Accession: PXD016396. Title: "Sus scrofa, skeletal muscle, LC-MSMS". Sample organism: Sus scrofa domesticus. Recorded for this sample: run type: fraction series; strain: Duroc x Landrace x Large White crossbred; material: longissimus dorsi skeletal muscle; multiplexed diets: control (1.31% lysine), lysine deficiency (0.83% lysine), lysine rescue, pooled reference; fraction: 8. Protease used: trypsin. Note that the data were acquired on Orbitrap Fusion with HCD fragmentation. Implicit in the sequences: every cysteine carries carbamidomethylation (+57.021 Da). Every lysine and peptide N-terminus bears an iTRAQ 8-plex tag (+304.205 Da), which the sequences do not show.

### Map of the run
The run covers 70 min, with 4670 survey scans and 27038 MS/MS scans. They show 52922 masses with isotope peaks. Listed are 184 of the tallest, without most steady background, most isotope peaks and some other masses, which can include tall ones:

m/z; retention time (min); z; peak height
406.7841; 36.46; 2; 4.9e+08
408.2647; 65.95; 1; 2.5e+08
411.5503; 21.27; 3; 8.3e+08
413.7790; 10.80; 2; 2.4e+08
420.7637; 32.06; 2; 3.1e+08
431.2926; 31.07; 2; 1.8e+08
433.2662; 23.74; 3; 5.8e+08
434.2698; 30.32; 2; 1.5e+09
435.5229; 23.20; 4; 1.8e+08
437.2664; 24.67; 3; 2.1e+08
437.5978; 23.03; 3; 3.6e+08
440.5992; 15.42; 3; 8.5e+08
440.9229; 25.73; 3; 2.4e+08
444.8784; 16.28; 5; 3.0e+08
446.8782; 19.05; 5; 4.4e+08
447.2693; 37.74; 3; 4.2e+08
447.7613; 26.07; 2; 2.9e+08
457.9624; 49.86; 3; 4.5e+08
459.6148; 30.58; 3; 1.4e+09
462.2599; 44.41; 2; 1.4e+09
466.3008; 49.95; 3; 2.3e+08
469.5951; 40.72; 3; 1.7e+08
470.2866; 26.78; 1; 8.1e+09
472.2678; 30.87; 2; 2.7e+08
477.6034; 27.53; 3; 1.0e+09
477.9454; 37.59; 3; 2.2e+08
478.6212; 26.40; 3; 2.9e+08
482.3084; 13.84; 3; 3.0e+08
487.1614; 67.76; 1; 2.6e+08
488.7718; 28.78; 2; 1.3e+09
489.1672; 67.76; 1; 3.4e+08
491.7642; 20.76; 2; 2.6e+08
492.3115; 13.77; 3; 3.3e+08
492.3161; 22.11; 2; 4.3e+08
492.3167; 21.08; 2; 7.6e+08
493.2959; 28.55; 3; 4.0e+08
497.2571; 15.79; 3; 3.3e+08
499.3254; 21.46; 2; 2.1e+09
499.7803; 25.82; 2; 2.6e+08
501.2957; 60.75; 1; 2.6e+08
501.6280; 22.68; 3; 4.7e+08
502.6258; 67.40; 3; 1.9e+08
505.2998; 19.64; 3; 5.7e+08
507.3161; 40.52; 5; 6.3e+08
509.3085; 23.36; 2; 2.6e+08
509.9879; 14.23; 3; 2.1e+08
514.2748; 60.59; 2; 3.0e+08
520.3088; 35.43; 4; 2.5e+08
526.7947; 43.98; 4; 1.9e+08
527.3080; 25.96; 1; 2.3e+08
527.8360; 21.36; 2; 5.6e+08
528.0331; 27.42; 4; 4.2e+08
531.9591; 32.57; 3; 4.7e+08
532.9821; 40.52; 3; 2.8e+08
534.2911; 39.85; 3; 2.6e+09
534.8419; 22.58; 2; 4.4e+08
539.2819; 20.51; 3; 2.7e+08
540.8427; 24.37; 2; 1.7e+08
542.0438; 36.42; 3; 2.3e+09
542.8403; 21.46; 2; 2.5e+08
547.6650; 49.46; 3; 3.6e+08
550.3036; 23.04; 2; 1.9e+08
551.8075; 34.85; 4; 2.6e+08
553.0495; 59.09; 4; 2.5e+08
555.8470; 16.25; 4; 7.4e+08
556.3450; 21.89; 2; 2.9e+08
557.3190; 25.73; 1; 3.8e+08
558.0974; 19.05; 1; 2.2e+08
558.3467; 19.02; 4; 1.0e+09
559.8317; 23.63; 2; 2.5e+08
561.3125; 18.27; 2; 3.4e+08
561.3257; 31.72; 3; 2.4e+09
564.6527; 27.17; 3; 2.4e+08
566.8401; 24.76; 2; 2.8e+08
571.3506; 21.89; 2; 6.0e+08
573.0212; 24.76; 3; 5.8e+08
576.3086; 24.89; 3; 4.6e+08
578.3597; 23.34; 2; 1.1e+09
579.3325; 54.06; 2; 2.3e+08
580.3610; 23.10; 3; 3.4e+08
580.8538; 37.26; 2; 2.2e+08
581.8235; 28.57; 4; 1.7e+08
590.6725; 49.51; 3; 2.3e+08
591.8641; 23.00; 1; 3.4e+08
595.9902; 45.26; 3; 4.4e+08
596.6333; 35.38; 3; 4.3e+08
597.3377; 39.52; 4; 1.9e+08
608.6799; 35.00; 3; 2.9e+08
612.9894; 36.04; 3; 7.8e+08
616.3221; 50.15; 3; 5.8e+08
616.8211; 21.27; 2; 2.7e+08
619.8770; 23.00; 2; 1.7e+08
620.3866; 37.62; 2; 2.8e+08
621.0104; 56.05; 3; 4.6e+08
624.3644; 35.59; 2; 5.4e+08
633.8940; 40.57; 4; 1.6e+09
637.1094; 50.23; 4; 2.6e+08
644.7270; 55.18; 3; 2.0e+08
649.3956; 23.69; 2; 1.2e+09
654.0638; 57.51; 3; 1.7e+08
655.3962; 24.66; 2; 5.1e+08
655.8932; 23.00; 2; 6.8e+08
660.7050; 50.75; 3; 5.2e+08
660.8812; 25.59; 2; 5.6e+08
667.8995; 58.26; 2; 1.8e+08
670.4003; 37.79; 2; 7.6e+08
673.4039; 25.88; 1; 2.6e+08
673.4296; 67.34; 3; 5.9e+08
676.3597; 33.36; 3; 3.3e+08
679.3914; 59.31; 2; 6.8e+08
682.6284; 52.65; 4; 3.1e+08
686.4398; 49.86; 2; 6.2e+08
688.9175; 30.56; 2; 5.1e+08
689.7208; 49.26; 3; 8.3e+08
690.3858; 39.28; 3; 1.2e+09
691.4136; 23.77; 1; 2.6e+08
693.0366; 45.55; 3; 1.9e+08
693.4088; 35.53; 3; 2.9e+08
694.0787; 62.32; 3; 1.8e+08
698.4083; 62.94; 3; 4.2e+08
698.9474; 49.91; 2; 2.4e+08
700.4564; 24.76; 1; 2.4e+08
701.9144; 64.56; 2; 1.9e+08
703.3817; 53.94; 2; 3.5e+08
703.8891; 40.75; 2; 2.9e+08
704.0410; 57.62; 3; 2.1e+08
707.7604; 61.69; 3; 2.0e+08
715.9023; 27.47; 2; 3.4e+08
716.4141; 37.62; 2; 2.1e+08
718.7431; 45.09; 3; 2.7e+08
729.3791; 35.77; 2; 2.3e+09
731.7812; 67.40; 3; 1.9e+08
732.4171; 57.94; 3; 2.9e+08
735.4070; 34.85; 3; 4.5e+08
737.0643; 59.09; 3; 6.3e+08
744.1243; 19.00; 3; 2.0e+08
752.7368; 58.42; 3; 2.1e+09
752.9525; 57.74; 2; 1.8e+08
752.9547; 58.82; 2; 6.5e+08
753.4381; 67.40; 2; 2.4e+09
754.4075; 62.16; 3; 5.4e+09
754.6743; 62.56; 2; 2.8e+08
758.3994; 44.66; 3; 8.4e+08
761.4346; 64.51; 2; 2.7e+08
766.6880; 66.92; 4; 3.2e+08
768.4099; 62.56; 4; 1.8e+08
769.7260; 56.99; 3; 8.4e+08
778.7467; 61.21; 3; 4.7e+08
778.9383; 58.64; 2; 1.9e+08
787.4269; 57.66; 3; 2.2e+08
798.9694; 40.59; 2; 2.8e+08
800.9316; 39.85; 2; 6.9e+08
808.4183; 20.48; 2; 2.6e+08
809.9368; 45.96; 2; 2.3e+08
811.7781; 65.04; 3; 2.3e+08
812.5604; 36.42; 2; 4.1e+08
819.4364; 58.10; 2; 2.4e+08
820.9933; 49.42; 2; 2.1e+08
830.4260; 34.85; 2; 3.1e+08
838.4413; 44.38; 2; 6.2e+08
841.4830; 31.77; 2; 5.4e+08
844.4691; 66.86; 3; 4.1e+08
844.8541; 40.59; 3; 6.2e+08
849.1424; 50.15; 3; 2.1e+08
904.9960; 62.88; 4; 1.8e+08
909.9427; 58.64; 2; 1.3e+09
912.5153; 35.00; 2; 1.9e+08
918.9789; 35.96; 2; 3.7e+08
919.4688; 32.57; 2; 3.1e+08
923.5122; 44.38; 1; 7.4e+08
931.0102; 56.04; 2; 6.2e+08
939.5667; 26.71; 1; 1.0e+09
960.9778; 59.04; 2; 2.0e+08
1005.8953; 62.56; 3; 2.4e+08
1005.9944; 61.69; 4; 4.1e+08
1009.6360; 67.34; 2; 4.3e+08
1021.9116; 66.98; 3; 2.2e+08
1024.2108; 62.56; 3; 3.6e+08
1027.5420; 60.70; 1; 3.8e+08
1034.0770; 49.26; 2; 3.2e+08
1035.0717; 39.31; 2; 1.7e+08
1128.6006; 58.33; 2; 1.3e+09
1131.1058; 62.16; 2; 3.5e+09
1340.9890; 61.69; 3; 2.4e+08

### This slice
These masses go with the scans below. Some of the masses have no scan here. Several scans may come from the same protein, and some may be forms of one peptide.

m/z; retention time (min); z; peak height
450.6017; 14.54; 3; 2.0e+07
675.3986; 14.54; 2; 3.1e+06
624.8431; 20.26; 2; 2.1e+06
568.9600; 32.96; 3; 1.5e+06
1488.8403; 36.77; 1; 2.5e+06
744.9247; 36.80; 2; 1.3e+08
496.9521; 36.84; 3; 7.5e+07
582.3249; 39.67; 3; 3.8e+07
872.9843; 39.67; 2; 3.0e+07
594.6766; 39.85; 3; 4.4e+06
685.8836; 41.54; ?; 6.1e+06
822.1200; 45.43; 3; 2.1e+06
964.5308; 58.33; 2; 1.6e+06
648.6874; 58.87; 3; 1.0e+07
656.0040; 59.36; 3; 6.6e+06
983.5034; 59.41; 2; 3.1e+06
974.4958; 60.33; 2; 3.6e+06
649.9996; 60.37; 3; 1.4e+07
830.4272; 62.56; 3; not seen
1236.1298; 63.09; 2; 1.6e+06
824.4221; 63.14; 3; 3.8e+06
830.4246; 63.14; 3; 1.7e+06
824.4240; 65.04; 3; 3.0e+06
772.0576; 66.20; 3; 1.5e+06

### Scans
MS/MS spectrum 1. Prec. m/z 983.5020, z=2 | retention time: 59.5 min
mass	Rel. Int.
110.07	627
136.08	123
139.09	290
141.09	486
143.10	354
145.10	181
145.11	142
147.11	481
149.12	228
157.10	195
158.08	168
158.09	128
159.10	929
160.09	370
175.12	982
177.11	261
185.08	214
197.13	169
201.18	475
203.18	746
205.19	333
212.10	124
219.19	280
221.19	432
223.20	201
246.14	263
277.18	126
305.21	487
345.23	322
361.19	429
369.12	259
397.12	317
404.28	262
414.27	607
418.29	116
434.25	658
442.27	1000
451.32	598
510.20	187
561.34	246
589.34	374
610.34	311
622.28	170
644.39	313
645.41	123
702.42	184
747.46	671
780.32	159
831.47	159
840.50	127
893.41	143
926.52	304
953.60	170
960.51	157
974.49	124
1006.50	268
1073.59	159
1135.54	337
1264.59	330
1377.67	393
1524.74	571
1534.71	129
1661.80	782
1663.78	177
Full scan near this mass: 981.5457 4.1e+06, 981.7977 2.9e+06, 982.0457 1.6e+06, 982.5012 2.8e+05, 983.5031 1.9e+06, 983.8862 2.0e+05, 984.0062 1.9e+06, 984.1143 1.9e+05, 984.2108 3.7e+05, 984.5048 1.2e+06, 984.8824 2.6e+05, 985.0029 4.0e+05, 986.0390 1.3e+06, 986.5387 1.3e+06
Matched peaks:
110.07  imm. H
158.09  y1-NH3
175.12  y1
414.27  a1
442.27  b1
561.34  a2
589.34  b2
702.42  b3
780.32  y6
831.47  b4
893.41  y7
960.51  b5
974.49  prec-H2O^2+
1006.50  y8
1073.59  b6
1135.54  y9
1264.59  y10
1377.67  y11
1524.74  y12
Best match: HFLEELLTTQCDR
Confidence in the match: very strong, 99%
Protein: Myosin light chain phosphorylatable fast skeletal muscle protein (Mylpf, Q19AA7)

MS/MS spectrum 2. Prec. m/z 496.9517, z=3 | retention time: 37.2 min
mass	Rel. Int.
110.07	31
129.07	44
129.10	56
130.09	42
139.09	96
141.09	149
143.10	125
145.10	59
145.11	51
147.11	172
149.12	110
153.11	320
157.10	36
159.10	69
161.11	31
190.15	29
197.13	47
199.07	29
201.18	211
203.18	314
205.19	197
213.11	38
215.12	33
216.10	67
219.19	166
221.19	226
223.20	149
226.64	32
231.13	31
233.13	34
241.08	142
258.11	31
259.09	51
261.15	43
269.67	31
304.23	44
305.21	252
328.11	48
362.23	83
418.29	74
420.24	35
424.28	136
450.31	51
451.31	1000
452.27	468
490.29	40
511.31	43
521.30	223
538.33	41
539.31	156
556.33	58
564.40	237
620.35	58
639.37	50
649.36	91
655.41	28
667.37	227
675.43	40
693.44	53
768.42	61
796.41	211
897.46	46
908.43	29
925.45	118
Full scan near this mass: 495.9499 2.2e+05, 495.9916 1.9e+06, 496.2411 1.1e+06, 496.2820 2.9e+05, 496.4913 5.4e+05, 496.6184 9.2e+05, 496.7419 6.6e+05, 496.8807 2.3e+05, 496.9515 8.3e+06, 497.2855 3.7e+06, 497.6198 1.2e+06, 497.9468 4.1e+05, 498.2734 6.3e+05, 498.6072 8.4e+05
Matched peaks:
424.28  a1
451.31  y1
511.31  a2
521.30  b2-H2O
539.31  b2
564.40  y2
639.37  a3
649.36  b3-H2O
667.37  b3
675.43  y3-H2O
693.44  y3
768.42  a4
796.41  b4
897.46  a5
908.43  b5-NH3
925.45  b5
Best match: FSQEEIK
Confidence in the match: very strong, 98%
Protein: Myosin light chain phosphorylatable fast skeletal muscle protein (Mylpf, Q19AA7)

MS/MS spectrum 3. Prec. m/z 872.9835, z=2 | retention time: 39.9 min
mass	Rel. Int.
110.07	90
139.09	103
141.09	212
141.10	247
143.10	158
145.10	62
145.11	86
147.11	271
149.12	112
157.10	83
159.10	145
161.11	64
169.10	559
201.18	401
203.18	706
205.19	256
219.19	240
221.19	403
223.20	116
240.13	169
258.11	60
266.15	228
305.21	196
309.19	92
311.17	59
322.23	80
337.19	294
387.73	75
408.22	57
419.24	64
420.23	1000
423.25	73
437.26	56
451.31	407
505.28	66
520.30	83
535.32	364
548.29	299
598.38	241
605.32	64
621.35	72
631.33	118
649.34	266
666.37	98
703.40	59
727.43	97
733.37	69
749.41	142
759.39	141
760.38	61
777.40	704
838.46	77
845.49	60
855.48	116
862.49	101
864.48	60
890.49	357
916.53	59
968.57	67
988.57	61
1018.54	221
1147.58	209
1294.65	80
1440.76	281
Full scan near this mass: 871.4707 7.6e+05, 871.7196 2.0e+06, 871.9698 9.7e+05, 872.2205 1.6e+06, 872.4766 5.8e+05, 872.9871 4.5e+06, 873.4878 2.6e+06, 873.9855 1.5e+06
Matched peaks:
419.24  y4-H2O^2+
420.23  b1
451.31  y1
520.30  a2
548.29  b2
598.38  y2
621.35  a3
631.33  b3-H2O
649.34  b3
727.43  y3
749.41  a4
759.39  b4-H2O
760.38  b4-NH3
777.40  b4
838.46  y4-NH3
855.48  y4
862.49  a5
864.48  prec-NH3^2+
890.49  b5
968.57  y5
1018.54  b6
1147.58  b7
1294.65  b8
Best match: DQTQIQEFK
Confidence in the match: very strong, 99%
Protein: Myosin light chain phosphorylatable fast skeletal muscle protein (Mylpf, Q19AA7)

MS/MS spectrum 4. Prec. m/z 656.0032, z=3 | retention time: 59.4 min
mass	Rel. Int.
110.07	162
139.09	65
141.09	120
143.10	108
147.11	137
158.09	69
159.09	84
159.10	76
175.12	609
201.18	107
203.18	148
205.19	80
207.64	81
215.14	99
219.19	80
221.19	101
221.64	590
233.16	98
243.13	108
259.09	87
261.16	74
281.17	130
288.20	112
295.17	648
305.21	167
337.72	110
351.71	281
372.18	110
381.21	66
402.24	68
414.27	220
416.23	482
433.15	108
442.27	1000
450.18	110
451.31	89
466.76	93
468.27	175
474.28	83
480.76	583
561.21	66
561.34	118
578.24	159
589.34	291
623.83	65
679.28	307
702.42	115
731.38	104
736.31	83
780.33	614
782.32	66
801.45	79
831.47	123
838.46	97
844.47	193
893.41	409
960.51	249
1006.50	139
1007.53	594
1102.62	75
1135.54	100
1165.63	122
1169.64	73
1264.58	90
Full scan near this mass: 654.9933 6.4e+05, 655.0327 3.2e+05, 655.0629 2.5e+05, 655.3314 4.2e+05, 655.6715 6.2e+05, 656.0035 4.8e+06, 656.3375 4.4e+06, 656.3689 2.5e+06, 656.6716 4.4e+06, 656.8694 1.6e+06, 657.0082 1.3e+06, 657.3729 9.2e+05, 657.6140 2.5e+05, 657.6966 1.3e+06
The same neutral mass as scan 1, in a different charge state and at about the same time. The peaks in common include that scan's b4, b5, y1, y6, y7, y8, y9 and y10.
Matched peaks:
110.07  imm. H
158.09  y1-NH3
175.12  y1
215.14  LT internal
221.64  b1^2+
233.16  FL-CO internal
243.13  LE internal
259.09  EE internal
261.16  FL internal
295.17  b2^2+
351.71  b3^2+
372.18  LEE internal
414.27  a1
416.23  b4^2+
433.15  y3-NH3
442.27  b1
450.18  y3
480.76  b5^2+
561.21  y4-NH3
561.34  a2
578.24  y4
589.34  b2
679.28  y5
702.42  b3
780.33  y6
831.47  b4
893.41  y7
960.51  b5
1006.50  y8
1135.54  y9
1264.58  y10
Best match: HFLEELLTTQCDR
Confidence in the match: very strong, 99%
Protein: Myosin light chain phosphorylatable fast skeletal muscle protein (Mylpf, Q19AA7)

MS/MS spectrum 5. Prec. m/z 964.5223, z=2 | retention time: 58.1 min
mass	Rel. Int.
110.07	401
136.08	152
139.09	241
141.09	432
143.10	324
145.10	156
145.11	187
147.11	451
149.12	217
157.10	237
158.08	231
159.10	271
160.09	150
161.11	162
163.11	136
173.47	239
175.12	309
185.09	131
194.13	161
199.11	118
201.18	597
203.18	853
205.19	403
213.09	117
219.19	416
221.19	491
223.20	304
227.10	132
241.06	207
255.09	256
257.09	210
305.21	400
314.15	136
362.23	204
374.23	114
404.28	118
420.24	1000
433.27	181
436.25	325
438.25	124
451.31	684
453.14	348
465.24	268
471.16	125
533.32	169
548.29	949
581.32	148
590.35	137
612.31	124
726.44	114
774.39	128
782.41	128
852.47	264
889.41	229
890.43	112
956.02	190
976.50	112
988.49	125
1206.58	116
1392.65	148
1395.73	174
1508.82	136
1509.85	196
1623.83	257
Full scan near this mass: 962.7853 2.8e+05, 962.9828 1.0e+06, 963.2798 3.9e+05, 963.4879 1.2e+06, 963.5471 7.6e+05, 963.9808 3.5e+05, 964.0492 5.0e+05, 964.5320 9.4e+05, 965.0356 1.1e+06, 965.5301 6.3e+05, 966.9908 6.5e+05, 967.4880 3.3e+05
Matched peaks:
305.21  cleaved tag
362.23  b1
433.27  b2
451.31  y1
548.29  b3
726.44  y4
774.39  b5
889.41  b6
Best match: GADPEDVITGAFK
Confidence in the match: very strong, 99%
Protein: Myosin light chain phosphorylatable fast skeletal muscle protein (Mylpf, Q19AA7)

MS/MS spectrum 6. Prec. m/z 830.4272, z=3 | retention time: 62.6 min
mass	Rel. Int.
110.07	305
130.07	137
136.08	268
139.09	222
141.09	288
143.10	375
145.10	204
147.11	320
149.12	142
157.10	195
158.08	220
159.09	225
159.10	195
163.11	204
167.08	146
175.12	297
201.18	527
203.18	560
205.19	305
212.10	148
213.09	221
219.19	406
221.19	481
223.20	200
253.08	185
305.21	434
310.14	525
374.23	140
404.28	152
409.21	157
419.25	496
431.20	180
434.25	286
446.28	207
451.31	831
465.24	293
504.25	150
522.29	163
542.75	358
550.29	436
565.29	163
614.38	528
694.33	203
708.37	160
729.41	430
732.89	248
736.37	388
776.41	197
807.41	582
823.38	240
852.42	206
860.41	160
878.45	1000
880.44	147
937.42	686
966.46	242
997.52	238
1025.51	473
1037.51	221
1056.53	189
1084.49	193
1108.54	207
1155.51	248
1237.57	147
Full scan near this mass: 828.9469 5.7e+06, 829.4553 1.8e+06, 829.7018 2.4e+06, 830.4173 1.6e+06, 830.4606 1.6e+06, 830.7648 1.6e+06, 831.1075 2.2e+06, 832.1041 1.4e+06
Matched peaks:
136.08  imm. Y
159.09  imm. W
310.14  PPD internal
419.25  b1
451.31  y1
522.29  a2
550.29  b2
614.38  y2
708.37  a3
729.41  y3
732.89  y11^2+
736.37  b3
807.41  b4
878.45  b5
997.52  a6
1025.51  b6
Best match: NMWAAFPPDVGGNVDYK
Confidence in the match: very strong, 99%
Protein: Myosin light chain phosphorylatable fast skeletal muscle protein (Mylpf, Q19AA7)

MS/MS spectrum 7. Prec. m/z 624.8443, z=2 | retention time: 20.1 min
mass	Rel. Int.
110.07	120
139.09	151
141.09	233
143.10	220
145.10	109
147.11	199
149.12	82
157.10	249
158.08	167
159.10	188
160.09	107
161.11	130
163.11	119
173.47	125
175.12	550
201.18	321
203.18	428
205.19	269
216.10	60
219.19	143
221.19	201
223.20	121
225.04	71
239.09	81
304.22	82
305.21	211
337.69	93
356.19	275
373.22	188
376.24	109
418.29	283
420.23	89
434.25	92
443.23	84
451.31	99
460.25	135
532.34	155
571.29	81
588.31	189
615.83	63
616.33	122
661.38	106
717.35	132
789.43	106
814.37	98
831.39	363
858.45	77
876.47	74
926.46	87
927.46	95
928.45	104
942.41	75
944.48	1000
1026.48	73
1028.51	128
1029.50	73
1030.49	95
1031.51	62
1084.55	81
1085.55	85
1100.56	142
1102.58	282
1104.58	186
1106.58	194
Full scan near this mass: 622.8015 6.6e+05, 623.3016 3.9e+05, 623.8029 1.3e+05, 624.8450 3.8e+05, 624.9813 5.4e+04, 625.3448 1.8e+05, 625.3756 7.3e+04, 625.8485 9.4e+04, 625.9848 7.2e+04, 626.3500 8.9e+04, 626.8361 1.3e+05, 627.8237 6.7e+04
Matched peaks:
175.12  y1
356.19  y3-NH3
373.22  y3
418.29  b1
443.23  y4-NH3
460.25  y4
532.34  b2
571.29  y5-NH3
588.31  y5
615.83  prec-H2O^2+
616.33  prec-NH3^2+
661.38  b3
717.35  y6
789.43  b4
814.37  y7-NH3
831.39  y7
858.45  b5-H2O
876.47  b5
Best match: LNEQSPTR
Confidence in the match: very strong, 98%
Protein: Vesicle-trafficking protein SEC22b (SEC22B, A0A0B8RSA5)

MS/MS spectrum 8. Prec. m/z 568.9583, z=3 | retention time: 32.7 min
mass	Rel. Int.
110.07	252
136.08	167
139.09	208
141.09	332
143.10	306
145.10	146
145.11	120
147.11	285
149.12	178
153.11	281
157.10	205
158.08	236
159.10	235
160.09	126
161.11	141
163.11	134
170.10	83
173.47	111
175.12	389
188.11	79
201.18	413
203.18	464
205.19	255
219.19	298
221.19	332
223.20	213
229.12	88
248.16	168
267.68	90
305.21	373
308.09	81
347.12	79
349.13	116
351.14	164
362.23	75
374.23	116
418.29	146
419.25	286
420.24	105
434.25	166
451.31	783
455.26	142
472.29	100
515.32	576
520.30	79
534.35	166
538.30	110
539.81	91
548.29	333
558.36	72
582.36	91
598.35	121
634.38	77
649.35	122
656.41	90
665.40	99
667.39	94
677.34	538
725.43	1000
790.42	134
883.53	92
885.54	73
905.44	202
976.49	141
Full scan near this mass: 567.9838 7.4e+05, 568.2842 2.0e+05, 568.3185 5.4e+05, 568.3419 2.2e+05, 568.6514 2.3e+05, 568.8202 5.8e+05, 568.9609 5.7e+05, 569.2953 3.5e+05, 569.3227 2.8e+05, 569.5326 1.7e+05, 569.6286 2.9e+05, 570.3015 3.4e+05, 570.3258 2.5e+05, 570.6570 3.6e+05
Matched peaks:
305.21  cleaved tag
419.25  b1
451.31  y1
520.30  a2
534.35  y2-CH4SO
548.29  b2
598.35  y2
649.35  a3
677.34  b3
790.42  b4
905.44  b5
976.49  b6
Best match: NEELDAMM[Oxidation]K
Confidence in the match: weak, 55%
Next best: NEELDAM[Oxidation]MK, weak, 40%
Protein: Myosin light chain phosphorylatable fast skeletal muscle protein (Mylpf, Q19AA7)

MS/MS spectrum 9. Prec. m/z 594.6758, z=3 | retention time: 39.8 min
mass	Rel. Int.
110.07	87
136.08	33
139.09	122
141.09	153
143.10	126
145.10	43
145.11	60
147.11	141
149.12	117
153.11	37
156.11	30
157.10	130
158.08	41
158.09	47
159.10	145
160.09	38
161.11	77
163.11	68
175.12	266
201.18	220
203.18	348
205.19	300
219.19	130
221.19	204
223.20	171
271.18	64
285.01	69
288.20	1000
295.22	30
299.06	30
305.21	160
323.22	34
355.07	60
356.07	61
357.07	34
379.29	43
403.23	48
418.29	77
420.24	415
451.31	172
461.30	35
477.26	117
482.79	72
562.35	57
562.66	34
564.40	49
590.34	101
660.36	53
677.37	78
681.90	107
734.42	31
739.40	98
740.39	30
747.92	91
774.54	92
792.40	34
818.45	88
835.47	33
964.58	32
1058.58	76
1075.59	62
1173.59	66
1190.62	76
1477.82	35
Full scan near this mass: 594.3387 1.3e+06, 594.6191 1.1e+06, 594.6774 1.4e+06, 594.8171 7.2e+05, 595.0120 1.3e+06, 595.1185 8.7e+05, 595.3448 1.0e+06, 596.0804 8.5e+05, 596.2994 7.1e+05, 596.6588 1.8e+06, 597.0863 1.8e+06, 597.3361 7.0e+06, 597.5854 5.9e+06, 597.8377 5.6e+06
Matched peaks:
158.09  y1-NH3
175.12  y1
271.18  y2-NH3
288.20  y2
403.23  y3
420.24  b1
477.26  b2
482.79  y5^2+
562.35  a3
590.34  b3
677.37  DKE internal
681.90  y9^2+
739.40  b8-NH3^2+
747.92  b8^2+
792.40  DKED internal
818.45  b5
964.58  y5
1477.82  b8-NH3
Best match: DGIIDKEDLR
Confidence in the match: very strong, 99%
Protein: Myosin light chain phosphorylatable fast skeletal muscle protein (Mylpf, Q19AA7)

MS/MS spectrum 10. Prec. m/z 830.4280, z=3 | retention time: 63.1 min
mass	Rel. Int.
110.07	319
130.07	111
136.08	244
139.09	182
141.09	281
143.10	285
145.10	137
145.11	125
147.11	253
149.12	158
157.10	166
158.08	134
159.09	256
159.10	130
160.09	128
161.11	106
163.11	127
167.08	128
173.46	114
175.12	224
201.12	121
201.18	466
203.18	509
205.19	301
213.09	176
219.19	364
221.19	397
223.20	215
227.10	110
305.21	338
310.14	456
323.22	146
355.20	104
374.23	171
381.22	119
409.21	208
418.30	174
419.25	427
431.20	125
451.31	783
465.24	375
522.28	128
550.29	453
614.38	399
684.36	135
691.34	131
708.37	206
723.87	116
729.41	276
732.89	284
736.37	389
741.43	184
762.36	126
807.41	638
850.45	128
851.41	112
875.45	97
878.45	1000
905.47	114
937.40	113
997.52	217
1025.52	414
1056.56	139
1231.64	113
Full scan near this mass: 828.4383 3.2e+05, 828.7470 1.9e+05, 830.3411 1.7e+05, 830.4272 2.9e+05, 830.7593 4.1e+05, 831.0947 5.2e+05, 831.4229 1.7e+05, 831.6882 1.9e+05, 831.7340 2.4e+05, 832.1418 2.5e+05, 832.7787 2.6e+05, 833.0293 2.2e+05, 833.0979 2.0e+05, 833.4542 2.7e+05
Same precursor as scan 6. Shared peaks include scan 6's b3, b4, b5, b6, y1, y2, y3 and y11^2+.
Matched peaks:
136.08  imm. Y
159.09  imm. W
305.21  cleaved tag
310.14  PPD internal
419.25  b1
451.31  y1
550.29  b2
614.38  y2
684.36  y10^2+
708.37  a3
723.87  y11-H2O^2+
729.41  y3
732.89  y11^2+
736.37  b3
807.41  b4
850.45  a5
878.45  b5
997.52  a6
1025.52  b6
1056.56  y7
Best match: NMWAAFPPDVGGNVDYK
Confidence in the match: very strong, 99%
Protein: Myosin light chain phosphorylatable fast skeletal muscle protein (Mylpf, Q19AA7)

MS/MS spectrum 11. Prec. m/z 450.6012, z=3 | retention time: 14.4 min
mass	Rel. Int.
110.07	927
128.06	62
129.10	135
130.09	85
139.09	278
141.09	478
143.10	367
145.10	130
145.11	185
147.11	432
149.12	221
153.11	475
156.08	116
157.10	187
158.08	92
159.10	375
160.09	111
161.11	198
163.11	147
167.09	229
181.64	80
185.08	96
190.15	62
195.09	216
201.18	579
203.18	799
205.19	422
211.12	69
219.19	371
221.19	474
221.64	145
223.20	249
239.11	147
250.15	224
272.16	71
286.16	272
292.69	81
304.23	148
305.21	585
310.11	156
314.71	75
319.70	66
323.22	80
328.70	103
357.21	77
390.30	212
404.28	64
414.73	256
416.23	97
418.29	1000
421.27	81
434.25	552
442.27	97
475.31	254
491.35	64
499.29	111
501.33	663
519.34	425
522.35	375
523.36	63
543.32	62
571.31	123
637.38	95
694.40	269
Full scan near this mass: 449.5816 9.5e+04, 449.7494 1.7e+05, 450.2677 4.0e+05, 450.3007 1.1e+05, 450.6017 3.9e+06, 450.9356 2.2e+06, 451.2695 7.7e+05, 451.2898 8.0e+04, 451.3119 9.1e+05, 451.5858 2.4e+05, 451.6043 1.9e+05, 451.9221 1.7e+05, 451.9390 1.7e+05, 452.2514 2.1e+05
Matched peaks:
110.07  imm. H
310.11  HGD internal
319.70  b3-H2O^2+
328.70  b3^2+
357.21  b4^2+
390.30  a1
414.73  b5^2+
416.23  y5^2+
418.29  b1
491.35  a2
501.33  b2-H2O
519.34  b2
522.35  y2
637.38  y3
694.40  y4
Best match: ITHGDAK
Confidence in the match: strong, 95%
Protein: Myosin light chain phosphorylatable fast skeletal muscle protein (Mylpf, Q19AA7)

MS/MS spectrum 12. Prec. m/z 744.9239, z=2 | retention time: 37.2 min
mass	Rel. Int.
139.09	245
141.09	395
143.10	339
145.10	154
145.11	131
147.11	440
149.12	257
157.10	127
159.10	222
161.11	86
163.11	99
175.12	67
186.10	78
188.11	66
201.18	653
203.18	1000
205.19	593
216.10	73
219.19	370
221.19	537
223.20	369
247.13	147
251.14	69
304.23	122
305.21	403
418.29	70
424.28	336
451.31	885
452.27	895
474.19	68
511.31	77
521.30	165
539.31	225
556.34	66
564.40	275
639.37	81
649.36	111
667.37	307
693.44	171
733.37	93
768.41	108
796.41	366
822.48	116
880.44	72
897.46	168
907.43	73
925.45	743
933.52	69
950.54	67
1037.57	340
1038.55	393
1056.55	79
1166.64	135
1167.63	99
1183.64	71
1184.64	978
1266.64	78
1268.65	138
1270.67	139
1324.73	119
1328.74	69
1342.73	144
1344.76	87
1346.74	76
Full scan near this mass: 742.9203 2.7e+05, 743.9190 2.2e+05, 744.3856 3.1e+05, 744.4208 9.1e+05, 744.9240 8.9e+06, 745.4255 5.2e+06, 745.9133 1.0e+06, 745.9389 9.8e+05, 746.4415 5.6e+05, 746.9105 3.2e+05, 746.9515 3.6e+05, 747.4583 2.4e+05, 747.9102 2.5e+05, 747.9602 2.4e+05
Same neutral mass as scan 2, in a different charge state and at about the same time. Shared peaks include scan 2's b2, b3, b4, b5, y1, y2 and y3.
Matched peaks:
424.28  a1
451.31  y1
452.27  b1
511.31  a2
521.30  b2-H2O
539.31  b2
564.40  y2
639.37  a3
649.36  b3-H2O
667.37  b3
693.44  y3
768.41  a4
796.41  b4
822.48  y4
897.46  a5
907.43  b5-H2O
925.45  b5
933.52  y5-NH3
950.54  y5
1037.57  y6
Best match: FSQEEIK
Confidence in the match: very strong, 98%
Protein: Myosin light chain phosphorylatable fast skeletal muscle protein (Mylpf, Q19AA7)

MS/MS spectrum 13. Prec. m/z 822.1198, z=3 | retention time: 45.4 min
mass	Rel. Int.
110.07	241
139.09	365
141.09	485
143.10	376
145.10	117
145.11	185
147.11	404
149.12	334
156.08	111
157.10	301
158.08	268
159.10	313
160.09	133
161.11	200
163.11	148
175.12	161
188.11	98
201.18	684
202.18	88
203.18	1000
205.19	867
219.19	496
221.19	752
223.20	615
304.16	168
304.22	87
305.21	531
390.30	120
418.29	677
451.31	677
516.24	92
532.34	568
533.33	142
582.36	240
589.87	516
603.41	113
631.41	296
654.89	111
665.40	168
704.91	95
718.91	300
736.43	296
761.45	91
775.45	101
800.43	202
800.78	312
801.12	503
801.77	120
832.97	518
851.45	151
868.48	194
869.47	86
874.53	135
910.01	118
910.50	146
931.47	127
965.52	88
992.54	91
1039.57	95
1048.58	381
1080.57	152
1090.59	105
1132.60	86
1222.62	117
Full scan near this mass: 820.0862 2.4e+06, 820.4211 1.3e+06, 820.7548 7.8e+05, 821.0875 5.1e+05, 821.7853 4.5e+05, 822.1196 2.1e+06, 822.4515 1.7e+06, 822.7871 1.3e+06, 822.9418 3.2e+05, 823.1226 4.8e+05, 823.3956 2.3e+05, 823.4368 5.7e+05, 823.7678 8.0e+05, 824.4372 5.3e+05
Matched peaks:
390.30  a1
418.29  b1
451.31  y1
532.34  b2
582.36  y2
589.87  b5^2+
603.41  a3
631.41  b3
718.91  b7^2+
736.43  y4-CH4SO
761.45  NVKN[Deamidated] internal
775.45  b8^2+
800.43  y4
800.78  prec-CH4SO^3+
801.12  prec-CH4SO^3+ 13C
832.97  b9^2+
851.45  y5-CH4SO
868.48  b10^2+
1222.62  y8-CH4SO
Best match: LNVKN[Deamidated]EELDAM[Oxidation]MK
Confidence in the match: strong, 95%
Protein: Myosin light chain phosphorylatable fast skeletal muscle protein (Mylpf, Q19AA7)

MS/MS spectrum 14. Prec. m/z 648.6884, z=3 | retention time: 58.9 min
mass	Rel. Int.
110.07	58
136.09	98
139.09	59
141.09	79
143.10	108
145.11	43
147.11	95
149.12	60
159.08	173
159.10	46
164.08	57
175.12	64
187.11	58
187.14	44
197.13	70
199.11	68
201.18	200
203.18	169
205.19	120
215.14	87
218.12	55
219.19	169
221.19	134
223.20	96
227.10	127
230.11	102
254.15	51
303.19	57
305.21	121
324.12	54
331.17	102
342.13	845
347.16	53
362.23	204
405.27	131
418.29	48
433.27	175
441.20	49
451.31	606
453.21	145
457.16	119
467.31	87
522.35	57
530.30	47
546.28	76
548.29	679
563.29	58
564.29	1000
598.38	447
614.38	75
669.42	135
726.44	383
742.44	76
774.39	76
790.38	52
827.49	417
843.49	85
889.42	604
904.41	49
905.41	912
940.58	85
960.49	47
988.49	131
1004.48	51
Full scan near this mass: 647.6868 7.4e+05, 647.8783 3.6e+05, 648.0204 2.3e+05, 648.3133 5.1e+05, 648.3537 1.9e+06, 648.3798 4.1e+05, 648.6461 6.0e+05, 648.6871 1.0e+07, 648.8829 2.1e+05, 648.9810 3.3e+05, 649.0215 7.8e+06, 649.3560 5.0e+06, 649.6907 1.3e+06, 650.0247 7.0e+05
Compared with scan 5, this peptide measures about 16.01 Da heavier. Recurring here: scan 5's b1, b2, b3, y1 and y4. Moved by the same mass: that scan's b5 to 790.38, b6 to 905.41.
Matched peaks:
230.11  TGA internal
305.21  cleaved tag
362.23  b1
405.27  a2
433.27  b2
451.31  y1
548.29  b3
598.38  y2
669.42  y3
726.44  y4
790.38  b5
827.49  y5
905.41  b6
940.58  y6
1004.48  b7
Best match: GADP[Oxidation]EDVITGAFK
Confidence in the match: moderate, 70%
Protein: Myosin light chain phosphorylatable fast skeletal muscle protein (Mylpf, Q19AA7), if the peptide is right

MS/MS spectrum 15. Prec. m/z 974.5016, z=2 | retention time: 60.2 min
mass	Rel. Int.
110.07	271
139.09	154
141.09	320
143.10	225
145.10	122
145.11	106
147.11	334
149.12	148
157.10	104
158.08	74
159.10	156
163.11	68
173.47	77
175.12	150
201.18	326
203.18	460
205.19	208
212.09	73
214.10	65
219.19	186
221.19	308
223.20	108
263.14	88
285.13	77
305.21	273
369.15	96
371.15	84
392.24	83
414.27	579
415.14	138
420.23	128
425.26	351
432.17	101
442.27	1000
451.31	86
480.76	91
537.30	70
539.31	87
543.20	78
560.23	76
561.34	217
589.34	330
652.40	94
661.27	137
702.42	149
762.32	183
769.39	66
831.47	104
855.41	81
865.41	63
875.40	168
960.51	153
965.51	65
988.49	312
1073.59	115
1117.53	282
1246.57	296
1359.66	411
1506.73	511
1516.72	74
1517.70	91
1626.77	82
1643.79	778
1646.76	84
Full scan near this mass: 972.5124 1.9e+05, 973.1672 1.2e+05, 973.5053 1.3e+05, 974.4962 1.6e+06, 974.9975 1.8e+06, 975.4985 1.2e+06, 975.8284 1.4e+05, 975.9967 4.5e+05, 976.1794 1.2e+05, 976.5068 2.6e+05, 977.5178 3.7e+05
Against scan 4, the neutral mass is about 18.00 Da lighter. The peaks in common include scan 4's b1, b2, b3, b4, b5 and y1. Moved by the same mass: that scan's y4 to 560.23, y5 to 661.27, y6 to 762.32, y7 to 875.40, y8 to 988.49.
Matched peaks:
110.07  imm. H
175.12  y1
414.27  a1
415.14  y3-NH3
432.17  y3
442.27  b1
537.30  b6^2+
543.20  y4-NH3
560.23  y4
561.34  a2
589.34  b2
661.27  y5
702.42  b3
762.32  y6
831.47  b4
875.40  y7
960.51  b5
965.51  prec-H2O^2+
988.49  y8
1073.59  b6
1117.53  y9
1246.57  y10
1359.66  y11
1506.73  y12
Best match: HFLEELLTTQCD[Dehydrated]R
Confidence in the match: strong, 90%
Protein: Myosin light chain phosphorylatable fast skeletal muscle protein (Mylpf, Q19AA7)

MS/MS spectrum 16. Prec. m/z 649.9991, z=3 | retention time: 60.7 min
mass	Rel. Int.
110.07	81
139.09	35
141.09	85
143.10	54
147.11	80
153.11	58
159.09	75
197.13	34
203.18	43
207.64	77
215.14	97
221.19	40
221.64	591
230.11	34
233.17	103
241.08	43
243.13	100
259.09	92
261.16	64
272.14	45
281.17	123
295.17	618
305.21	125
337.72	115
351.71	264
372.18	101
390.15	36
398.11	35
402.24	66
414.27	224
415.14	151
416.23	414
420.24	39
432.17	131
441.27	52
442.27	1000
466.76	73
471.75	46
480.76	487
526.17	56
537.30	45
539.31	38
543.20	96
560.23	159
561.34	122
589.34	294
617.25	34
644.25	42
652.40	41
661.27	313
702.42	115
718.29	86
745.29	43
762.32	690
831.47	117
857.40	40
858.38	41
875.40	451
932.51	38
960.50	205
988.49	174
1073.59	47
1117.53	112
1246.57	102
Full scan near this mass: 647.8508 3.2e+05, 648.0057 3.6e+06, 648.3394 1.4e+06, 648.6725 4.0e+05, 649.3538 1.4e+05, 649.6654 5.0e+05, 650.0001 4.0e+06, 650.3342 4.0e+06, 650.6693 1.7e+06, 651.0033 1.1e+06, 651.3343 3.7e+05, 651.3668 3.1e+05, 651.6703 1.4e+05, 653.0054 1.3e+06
Same neutral mass as scan 15, at another charge and at about the same time. Recurring here: scan 15's y3, y4, y5, y6, y7, y8, y9 and y10.
Matched peaks:
110.07  imm. H
197.13  LT-H2O internal
215.14  LT internal
221.64  b1^2+
230.11  TQ internal
233.17  FL-CO internal
241.08  EE-H2O internal
243.13  LE internal
259.09  EE internal
261.16  FL internal
272.14  y2
295.17  b2^2+
351.71  b3^2+
372.18  LEE internal
390.15  TQC internal
414.27  a1
415.14  y3-NH3
416.23  b4^2+
432.17  y3
442.27  b1
471.75  b5-H2O^2+
480.76  b5^2+
537.30  b6^2+
543.20  y4-NH3
560.23  y4
561.34  a2
589.34  b2
644.25  y5-NH3
661.27  y5
702.42  b3
745.29  y6-NH3
762.32  y6
831.47  b4
857.40  y7-H2O
858.38  y7-NH3
875.40  y7
932.51  a5
960.50  b5
988.49  y8
1073.59  b6
1117.53  y9
1246.57  y10
Best match: HFLEELLTTQCD[Dehydrated]R
Confidence in the match: strong, 85%
Protein: Myosin light chain phosphorylatable fast skeletal muscle protein (Mylpf, Q19AA7)

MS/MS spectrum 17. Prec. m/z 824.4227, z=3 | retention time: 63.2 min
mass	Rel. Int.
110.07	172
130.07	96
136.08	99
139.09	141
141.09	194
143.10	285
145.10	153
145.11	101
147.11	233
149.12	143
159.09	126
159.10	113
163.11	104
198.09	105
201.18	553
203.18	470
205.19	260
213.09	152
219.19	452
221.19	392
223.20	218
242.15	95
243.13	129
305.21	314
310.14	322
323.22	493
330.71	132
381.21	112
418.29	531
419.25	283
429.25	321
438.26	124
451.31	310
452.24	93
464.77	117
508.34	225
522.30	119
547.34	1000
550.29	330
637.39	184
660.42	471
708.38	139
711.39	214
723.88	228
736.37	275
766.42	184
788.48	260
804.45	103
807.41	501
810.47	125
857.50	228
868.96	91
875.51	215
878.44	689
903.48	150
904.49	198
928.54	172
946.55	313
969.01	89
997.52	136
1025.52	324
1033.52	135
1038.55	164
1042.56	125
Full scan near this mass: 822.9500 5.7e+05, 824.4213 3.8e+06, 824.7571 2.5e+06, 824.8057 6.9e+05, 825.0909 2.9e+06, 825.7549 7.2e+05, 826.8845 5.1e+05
Against scan 6, this peptide measures about 18.01 Da lighter. Recurring here: scan 6's b2, b3, b4, b5, b6 and y1. Moved by the same mass, divided by the ion's charge: that scan's y3 to 711.39, y11^2+ to 723.88.
Matched peaks:
136.08  imm. Y
159.09  imm. W
310.14  PPD internal
451.31  y1
522.30  a2
550.29  b2
708.38  a3
711.39  y3
723.88  y11^2+
736.37  b3
807.41  b4
810.47  y4
878.44  b5
997.52  a6
1025.52  b6
1038.55  y7
Best match: NMWAAFPPDVGGNVD[Dehydrated]YK
Confidence in the match: strong, 90%
Protein: Myosin light chain phosphorylatable fast skeletal muscle protein (Mylpf, Q19AA7)

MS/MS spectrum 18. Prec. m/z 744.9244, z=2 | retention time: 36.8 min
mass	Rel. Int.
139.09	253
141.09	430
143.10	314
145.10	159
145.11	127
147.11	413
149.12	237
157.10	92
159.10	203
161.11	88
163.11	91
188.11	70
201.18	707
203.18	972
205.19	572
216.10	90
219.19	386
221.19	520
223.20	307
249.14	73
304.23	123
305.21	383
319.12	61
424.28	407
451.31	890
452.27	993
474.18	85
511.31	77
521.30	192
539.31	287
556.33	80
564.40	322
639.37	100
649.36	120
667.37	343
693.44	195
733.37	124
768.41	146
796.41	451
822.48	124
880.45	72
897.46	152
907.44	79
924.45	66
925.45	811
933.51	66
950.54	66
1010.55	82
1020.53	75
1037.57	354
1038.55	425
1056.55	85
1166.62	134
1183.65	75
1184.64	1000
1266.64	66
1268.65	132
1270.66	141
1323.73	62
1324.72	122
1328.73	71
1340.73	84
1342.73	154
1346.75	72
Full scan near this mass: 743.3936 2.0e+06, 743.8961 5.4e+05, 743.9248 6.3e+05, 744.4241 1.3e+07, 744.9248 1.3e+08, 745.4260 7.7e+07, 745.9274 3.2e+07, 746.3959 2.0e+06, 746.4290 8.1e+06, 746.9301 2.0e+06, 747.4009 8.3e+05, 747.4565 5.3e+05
Same neutral mass as scan 2, at another charge and at about the same time. Recurring here: that scan's b2, b3, b4, b5, y1, y2 and y3.
Matched peaks:
424.28  a1
451.31  y1
452.27  b1
511.31  a2
521.30  b2-H2O
539.31  b2
564.40  y2
639.37  a3
649.36  b3-H2O
667.37  b3
693.44  y3
768.41  a4
796.41  b4
822.48  y4
897.46  a5
907.44  b5-H2O
925.45  b5
933.51  y5-NH3
950.54  y5
1010.55  a6
1020.53  b6-H2O
1037.57  y6
1038.55  b6
Best match: FSQEEIK
Confidence in the match: very strong, 98%
Protein: Myosin light chain phosphorylatable fast skeletal muscle protein (Mylpf, Q19AA7)

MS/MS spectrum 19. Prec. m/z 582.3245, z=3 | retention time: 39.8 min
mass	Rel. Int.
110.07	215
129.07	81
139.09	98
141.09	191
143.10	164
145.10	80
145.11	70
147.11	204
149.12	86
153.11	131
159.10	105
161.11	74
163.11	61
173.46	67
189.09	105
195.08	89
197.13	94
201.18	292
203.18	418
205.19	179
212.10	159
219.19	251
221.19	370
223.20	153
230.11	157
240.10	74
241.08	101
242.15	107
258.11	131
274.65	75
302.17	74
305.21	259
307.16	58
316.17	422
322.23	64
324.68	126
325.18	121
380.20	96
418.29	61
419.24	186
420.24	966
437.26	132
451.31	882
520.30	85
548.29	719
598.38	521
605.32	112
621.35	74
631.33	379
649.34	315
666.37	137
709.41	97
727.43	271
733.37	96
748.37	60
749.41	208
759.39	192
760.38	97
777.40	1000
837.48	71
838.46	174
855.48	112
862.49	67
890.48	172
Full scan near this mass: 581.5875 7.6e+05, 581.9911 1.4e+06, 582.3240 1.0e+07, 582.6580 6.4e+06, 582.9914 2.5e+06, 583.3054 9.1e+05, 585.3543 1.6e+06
Same neutral mass as scan 3, in a different charge state and at about the same time. Shared peaks include that scan's b2, b3, b4, b5, y1, y2, y3 and y4.
Matched peaks:
212.10  QT-H2O internal
230.11  QT internal
242.15  QI internal
258.11  QE internal
305.21  cleaved tag
419.24  y4-H2O^2+
420.24  b1
451.31  y1
520.30  a2
548.29  b2
598.38  y2
621.35  a3
631.33  b3-H2O
649.34  b3
709.41  y3-H2O
727.43  y3
749.41  a4
759.39  b4-H2O
760.38  b4-NH3
777.40  b4
837.48  y4-H2O
838.46  y4-NH3
855.48  y4
862.49  a5
890.48  b5
Best match: DQTQIQEFK
Confidence in the match: very strong, 99%
Protein: Myosin light chain phosphorylatable fast skeletal muscle protein (Mylpf, Q19AA7)

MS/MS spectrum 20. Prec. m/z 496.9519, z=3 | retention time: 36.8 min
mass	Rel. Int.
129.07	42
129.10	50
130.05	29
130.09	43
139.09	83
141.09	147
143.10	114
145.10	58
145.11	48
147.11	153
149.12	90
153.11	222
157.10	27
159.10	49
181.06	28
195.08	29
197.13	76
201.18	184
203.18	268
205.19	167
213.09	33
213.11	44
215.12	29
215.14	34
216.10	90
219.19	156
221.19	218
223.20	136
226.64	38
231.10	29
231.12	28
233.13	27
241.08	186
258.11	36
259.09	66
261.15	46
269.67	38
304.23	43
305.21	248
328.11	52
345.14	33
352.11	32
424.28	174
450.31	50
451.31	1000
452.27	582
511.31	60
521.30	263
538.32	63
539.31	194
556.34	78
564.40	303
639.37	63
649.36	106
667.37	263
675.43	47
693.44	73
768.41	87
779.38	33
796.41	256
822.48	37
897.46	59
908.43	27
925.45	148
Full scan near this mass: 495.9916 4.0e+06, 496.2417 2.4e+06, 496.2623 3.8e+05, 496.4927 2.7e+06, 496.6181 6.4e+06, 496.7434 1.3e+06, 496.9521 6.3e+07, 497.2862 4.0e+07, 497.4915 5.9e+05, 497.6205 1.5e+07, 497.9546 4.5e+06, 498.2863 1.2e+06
Same neutral mass as scan 18, in a different charge state and at about the same time. Shared peaks include that scan's b2, b3, b4, b5, y1, y2, y3 and y4.
Matched peaks:
216.10  SQ internal
231.10  EE-CO internal
241.08  EE-H2O internal
258.11  QE internal
259.09  EE internal
345.14  SQE internal
424.28  a1
451.31  y1
511.31  a2
521.30  b2-H2O
539.31  b2
564.40  y2
639.37  a3
649.36  b3-H2O
667.37  b3
675.43  y3-H2O
693.44  y3
768.41  a4
779.38  b4-NH3
796.41  b4
822.48  y4
897.46  a5
908.43  b5-NH3
925.45  b5
Best match: FSQEEIK
Confidence in the match: very strong, 98%
Protein: Myosin light chain phosphorylatable fast skeletal muscle protein (Mylpf, Q19AA7)

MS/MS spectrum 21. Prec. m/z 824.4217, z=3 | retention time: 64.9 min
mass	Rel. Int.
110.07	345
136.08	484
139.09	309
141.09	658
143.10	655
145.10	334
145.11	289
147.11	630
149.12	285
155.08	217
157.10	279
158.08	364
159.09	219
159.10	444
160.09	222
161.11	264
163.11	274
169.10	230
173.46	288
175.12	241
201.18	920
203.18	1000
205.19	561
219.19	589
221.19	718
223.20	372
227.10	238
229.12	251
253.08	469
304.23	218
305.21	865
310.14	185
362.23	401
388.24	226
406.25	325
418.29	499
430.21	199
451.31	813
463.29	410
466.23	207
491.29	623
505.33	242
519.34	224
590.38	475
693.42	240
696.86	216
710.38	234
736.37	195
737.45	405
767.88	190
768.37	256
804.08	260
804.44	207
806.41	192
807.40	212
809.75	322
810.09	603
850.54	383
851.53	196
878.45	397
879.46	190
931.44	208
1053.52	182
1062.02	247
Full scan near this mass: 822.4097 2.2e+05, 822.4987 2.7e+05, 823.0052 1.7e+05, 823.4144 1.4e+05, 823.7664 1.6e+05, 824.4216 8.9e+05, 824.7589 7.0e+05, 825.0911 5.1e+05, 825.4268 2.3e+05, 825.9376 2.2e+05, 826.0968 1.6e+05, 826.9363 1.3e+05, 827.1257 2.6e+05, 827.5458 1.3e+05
Matched peaks:
159.09  imm. W
175.12  y1
406.25  b1
519.34  b2
693.42  b4
Best match: TISSPAWSEVSSLSDSTRTR
Confidence in the match: very weak, 20%
Next best: NMWAAFPPD[Dehydrated]VGGNVDYK, very weak, 5%; NMWAAFPPDVGGNVD[Dehydrated]YK, very weak, 5%

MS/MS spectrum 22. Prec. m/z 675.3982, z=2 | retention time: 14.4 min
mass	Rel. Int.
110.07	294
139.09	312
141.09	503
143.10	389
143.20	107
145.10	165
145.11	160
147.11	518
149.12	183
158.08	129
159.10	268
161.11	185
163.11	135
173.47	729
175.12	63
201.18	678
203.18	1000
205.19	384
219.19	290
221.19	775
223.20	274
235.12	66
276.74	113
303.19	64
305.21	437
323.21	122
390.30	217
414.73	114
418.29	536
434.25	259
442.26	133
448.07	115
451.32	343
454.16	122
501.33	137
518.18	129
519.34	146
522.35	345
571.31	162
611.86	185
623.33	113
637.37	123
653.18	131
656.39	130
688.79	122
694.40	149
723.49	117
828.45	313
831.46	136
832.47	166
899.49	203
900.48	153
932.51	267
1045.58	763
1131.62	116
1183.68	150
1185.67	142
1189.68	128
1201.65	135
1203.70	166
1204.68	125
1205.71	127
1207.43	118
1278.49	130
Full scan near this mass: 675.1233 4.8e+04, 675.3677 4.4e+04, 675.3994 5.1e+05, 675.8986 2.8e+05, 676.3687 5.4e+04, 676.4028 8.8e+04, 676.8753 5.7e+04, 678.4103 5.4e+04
The same neutral mass as scan 11, in a different charge state and at about the same time. Recurring here: that scan's b1, b2, b5^2+, y2, y3 and y4.
Matched peaks:
110.07  imm. H
305.21  cleaved tag
390.30  a1
414.73  b5^2+
418.29  b1
451.32  y1
501.33  b2-H2O
519.34  b2
522.35  y2
637.37  y3
656.39  b3
694.40  y4
828.45  b5
831.46  y5
899.49  b6
932.51  y6
Best match: ITHGDAK
Confidence in the match: very strong, 99%
Protein: Myosin light chain phosphorylatable fast skeletal muscle protein (Mylpf, Q19AA7)

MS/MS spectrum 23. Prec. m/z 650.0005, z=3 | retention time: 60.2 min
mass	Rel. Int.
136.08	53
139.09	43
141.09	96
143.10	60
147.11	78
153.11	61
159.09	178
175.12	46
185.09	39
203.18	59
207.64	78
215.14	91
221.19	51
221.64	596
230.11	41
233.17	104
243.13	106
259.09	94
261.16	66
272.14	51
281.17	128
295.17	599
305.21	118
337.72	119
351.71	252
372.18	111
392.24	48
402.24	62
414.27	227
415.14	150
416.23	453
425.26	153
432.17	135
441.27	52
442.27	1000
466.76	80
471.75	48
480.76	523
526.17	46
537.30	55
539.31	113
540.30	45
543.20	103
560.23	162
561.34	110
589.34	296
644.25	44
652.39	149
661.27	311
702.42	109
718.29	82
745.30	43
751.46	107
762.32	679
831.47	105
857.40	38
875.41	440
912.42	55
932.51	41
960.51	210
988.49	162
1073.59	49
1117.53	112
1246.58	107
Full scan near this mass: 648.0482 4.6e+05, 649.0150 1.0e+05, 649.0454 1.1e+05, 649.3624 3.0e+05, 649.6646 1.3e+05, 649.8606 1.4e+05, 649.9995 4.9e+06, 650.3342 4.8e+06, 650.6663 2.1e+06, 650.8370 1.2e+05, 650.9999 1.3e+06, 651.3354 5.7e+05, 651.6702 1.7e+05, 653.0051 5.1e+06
Same precursor as scan 16 and at about the same time. Shared peaks include that scan's y3, y4, y5, y6, y7, y8, y9 and y10.
Matched peaks:
175.12  y1
215.14  LT internal
221.64  b1^2+
230.11  TQ internal
233.17  FL-CO internal
243.13  LE internal
259.09  EE internal
261.16  FL internal
272.14  y2
295.17  b2^2+
351.71  b3^2+
372.18  LEE internal
414.27  a1
415.14  y3-NH3
416.23  b4^2+
432.17  y3
442.27  b1
471.75  b5-H2O^2+
480.76  b5^2+
537.30  b6^2+
543.20  y4-NH3
560.23  y4
561.34  a2
589.34  b2
644.25  y5-NH3
661.27  y5
702.42  b3
745.30  y6-NH3
762.32  y6
831.47  b4
857.40  y7-H2O
875.41  y7
932.51  a5
960.51  b5
988.49  y8
1073.59  b6
1117.53  y9
1246.58  y10
Best match: HFLEELLTTQCD[Dehydrated]R
Confidence in the match: strong, 90%
Protein: Myosin light chain phosphorylatable fast skeletal muscle protein (Mylpf, Q19AA7)

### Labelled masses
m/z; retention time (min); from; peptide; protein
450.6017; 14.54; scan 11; ITHGDAK; Mylpf
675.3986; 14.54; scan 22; ITHGDAK; Mylpf
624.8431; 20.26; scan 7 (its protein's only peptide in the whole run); LNEQSPTR; SEC22B (rests on one peptide)
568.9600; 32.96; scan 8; NEELDAMM[Oxidation]K (site uncertain); Mylpf
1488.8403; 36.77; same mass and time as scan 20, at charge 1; FSQEEIK; Mylpf
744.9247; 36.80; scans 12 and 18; FSQEEIK; Mylpf
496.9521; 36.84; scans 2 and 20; FSQEEIK; Mylpf
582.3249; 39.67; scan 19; DQTQIQEFK; Mylpf
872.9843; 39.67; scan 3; DQTQIQEFK; Mylpf
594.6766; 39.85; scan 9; DGIIDKEDLR; Mylpf
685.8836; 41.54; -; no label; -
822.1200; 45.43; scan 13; LNVKN[Deamidated]EELDAM[Oxidation]MK; Mylpf
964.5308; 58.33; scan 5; GADPEDVITGAFK; Mylpf
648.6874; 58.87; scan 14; GADP[Oxidation]EDVITGAFK (uncertain); Mylpf, if the peptide is right
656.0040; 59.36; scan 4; HFLEELLTTQCDR; Mylpf
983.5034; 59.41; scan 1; HFLEELLTTQCDR; Mylpf
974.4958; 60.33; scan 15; HFLEELLTTQCD[Dehydrated]R; Mylpf
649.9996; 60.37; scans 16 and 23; HFLEELLTTQCD[Dehydrated]R; Mylpf
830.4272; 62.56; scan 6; NMWAAFPPDVGGNVDYK; Mylpf
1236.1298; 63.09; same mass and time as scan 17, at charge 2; NMWAAFPPDVGGNVD[Dehydrated]YK; Mylpf
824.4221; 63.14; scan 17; NMWAAFPPDVGGNVD[Dehydrated]YK; Mylpf
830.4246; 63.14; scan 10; NMWAAFPPDVGGNVDYK; Mylpf
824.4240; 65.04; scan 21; TISSPAWSEVSSLSDSTRTR (only a guess); -
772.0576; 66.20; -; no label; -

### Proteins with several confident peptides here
- Scans 1, 2, 3, 4, 5, 6, 8, 9, 10, 11, 12, 13, 15, 16, 17, 18, 19, 20, 22 and 23: 9 peptides of Myosin light chain phosphorylatable fast skeletal muscle protein (Mylpf, Q19AA7). These scans cover residues 23-31, 42-51, 60-72, 93-105, 118-154 and 160-166 of its 169 residues. Scan 14 may belong here too.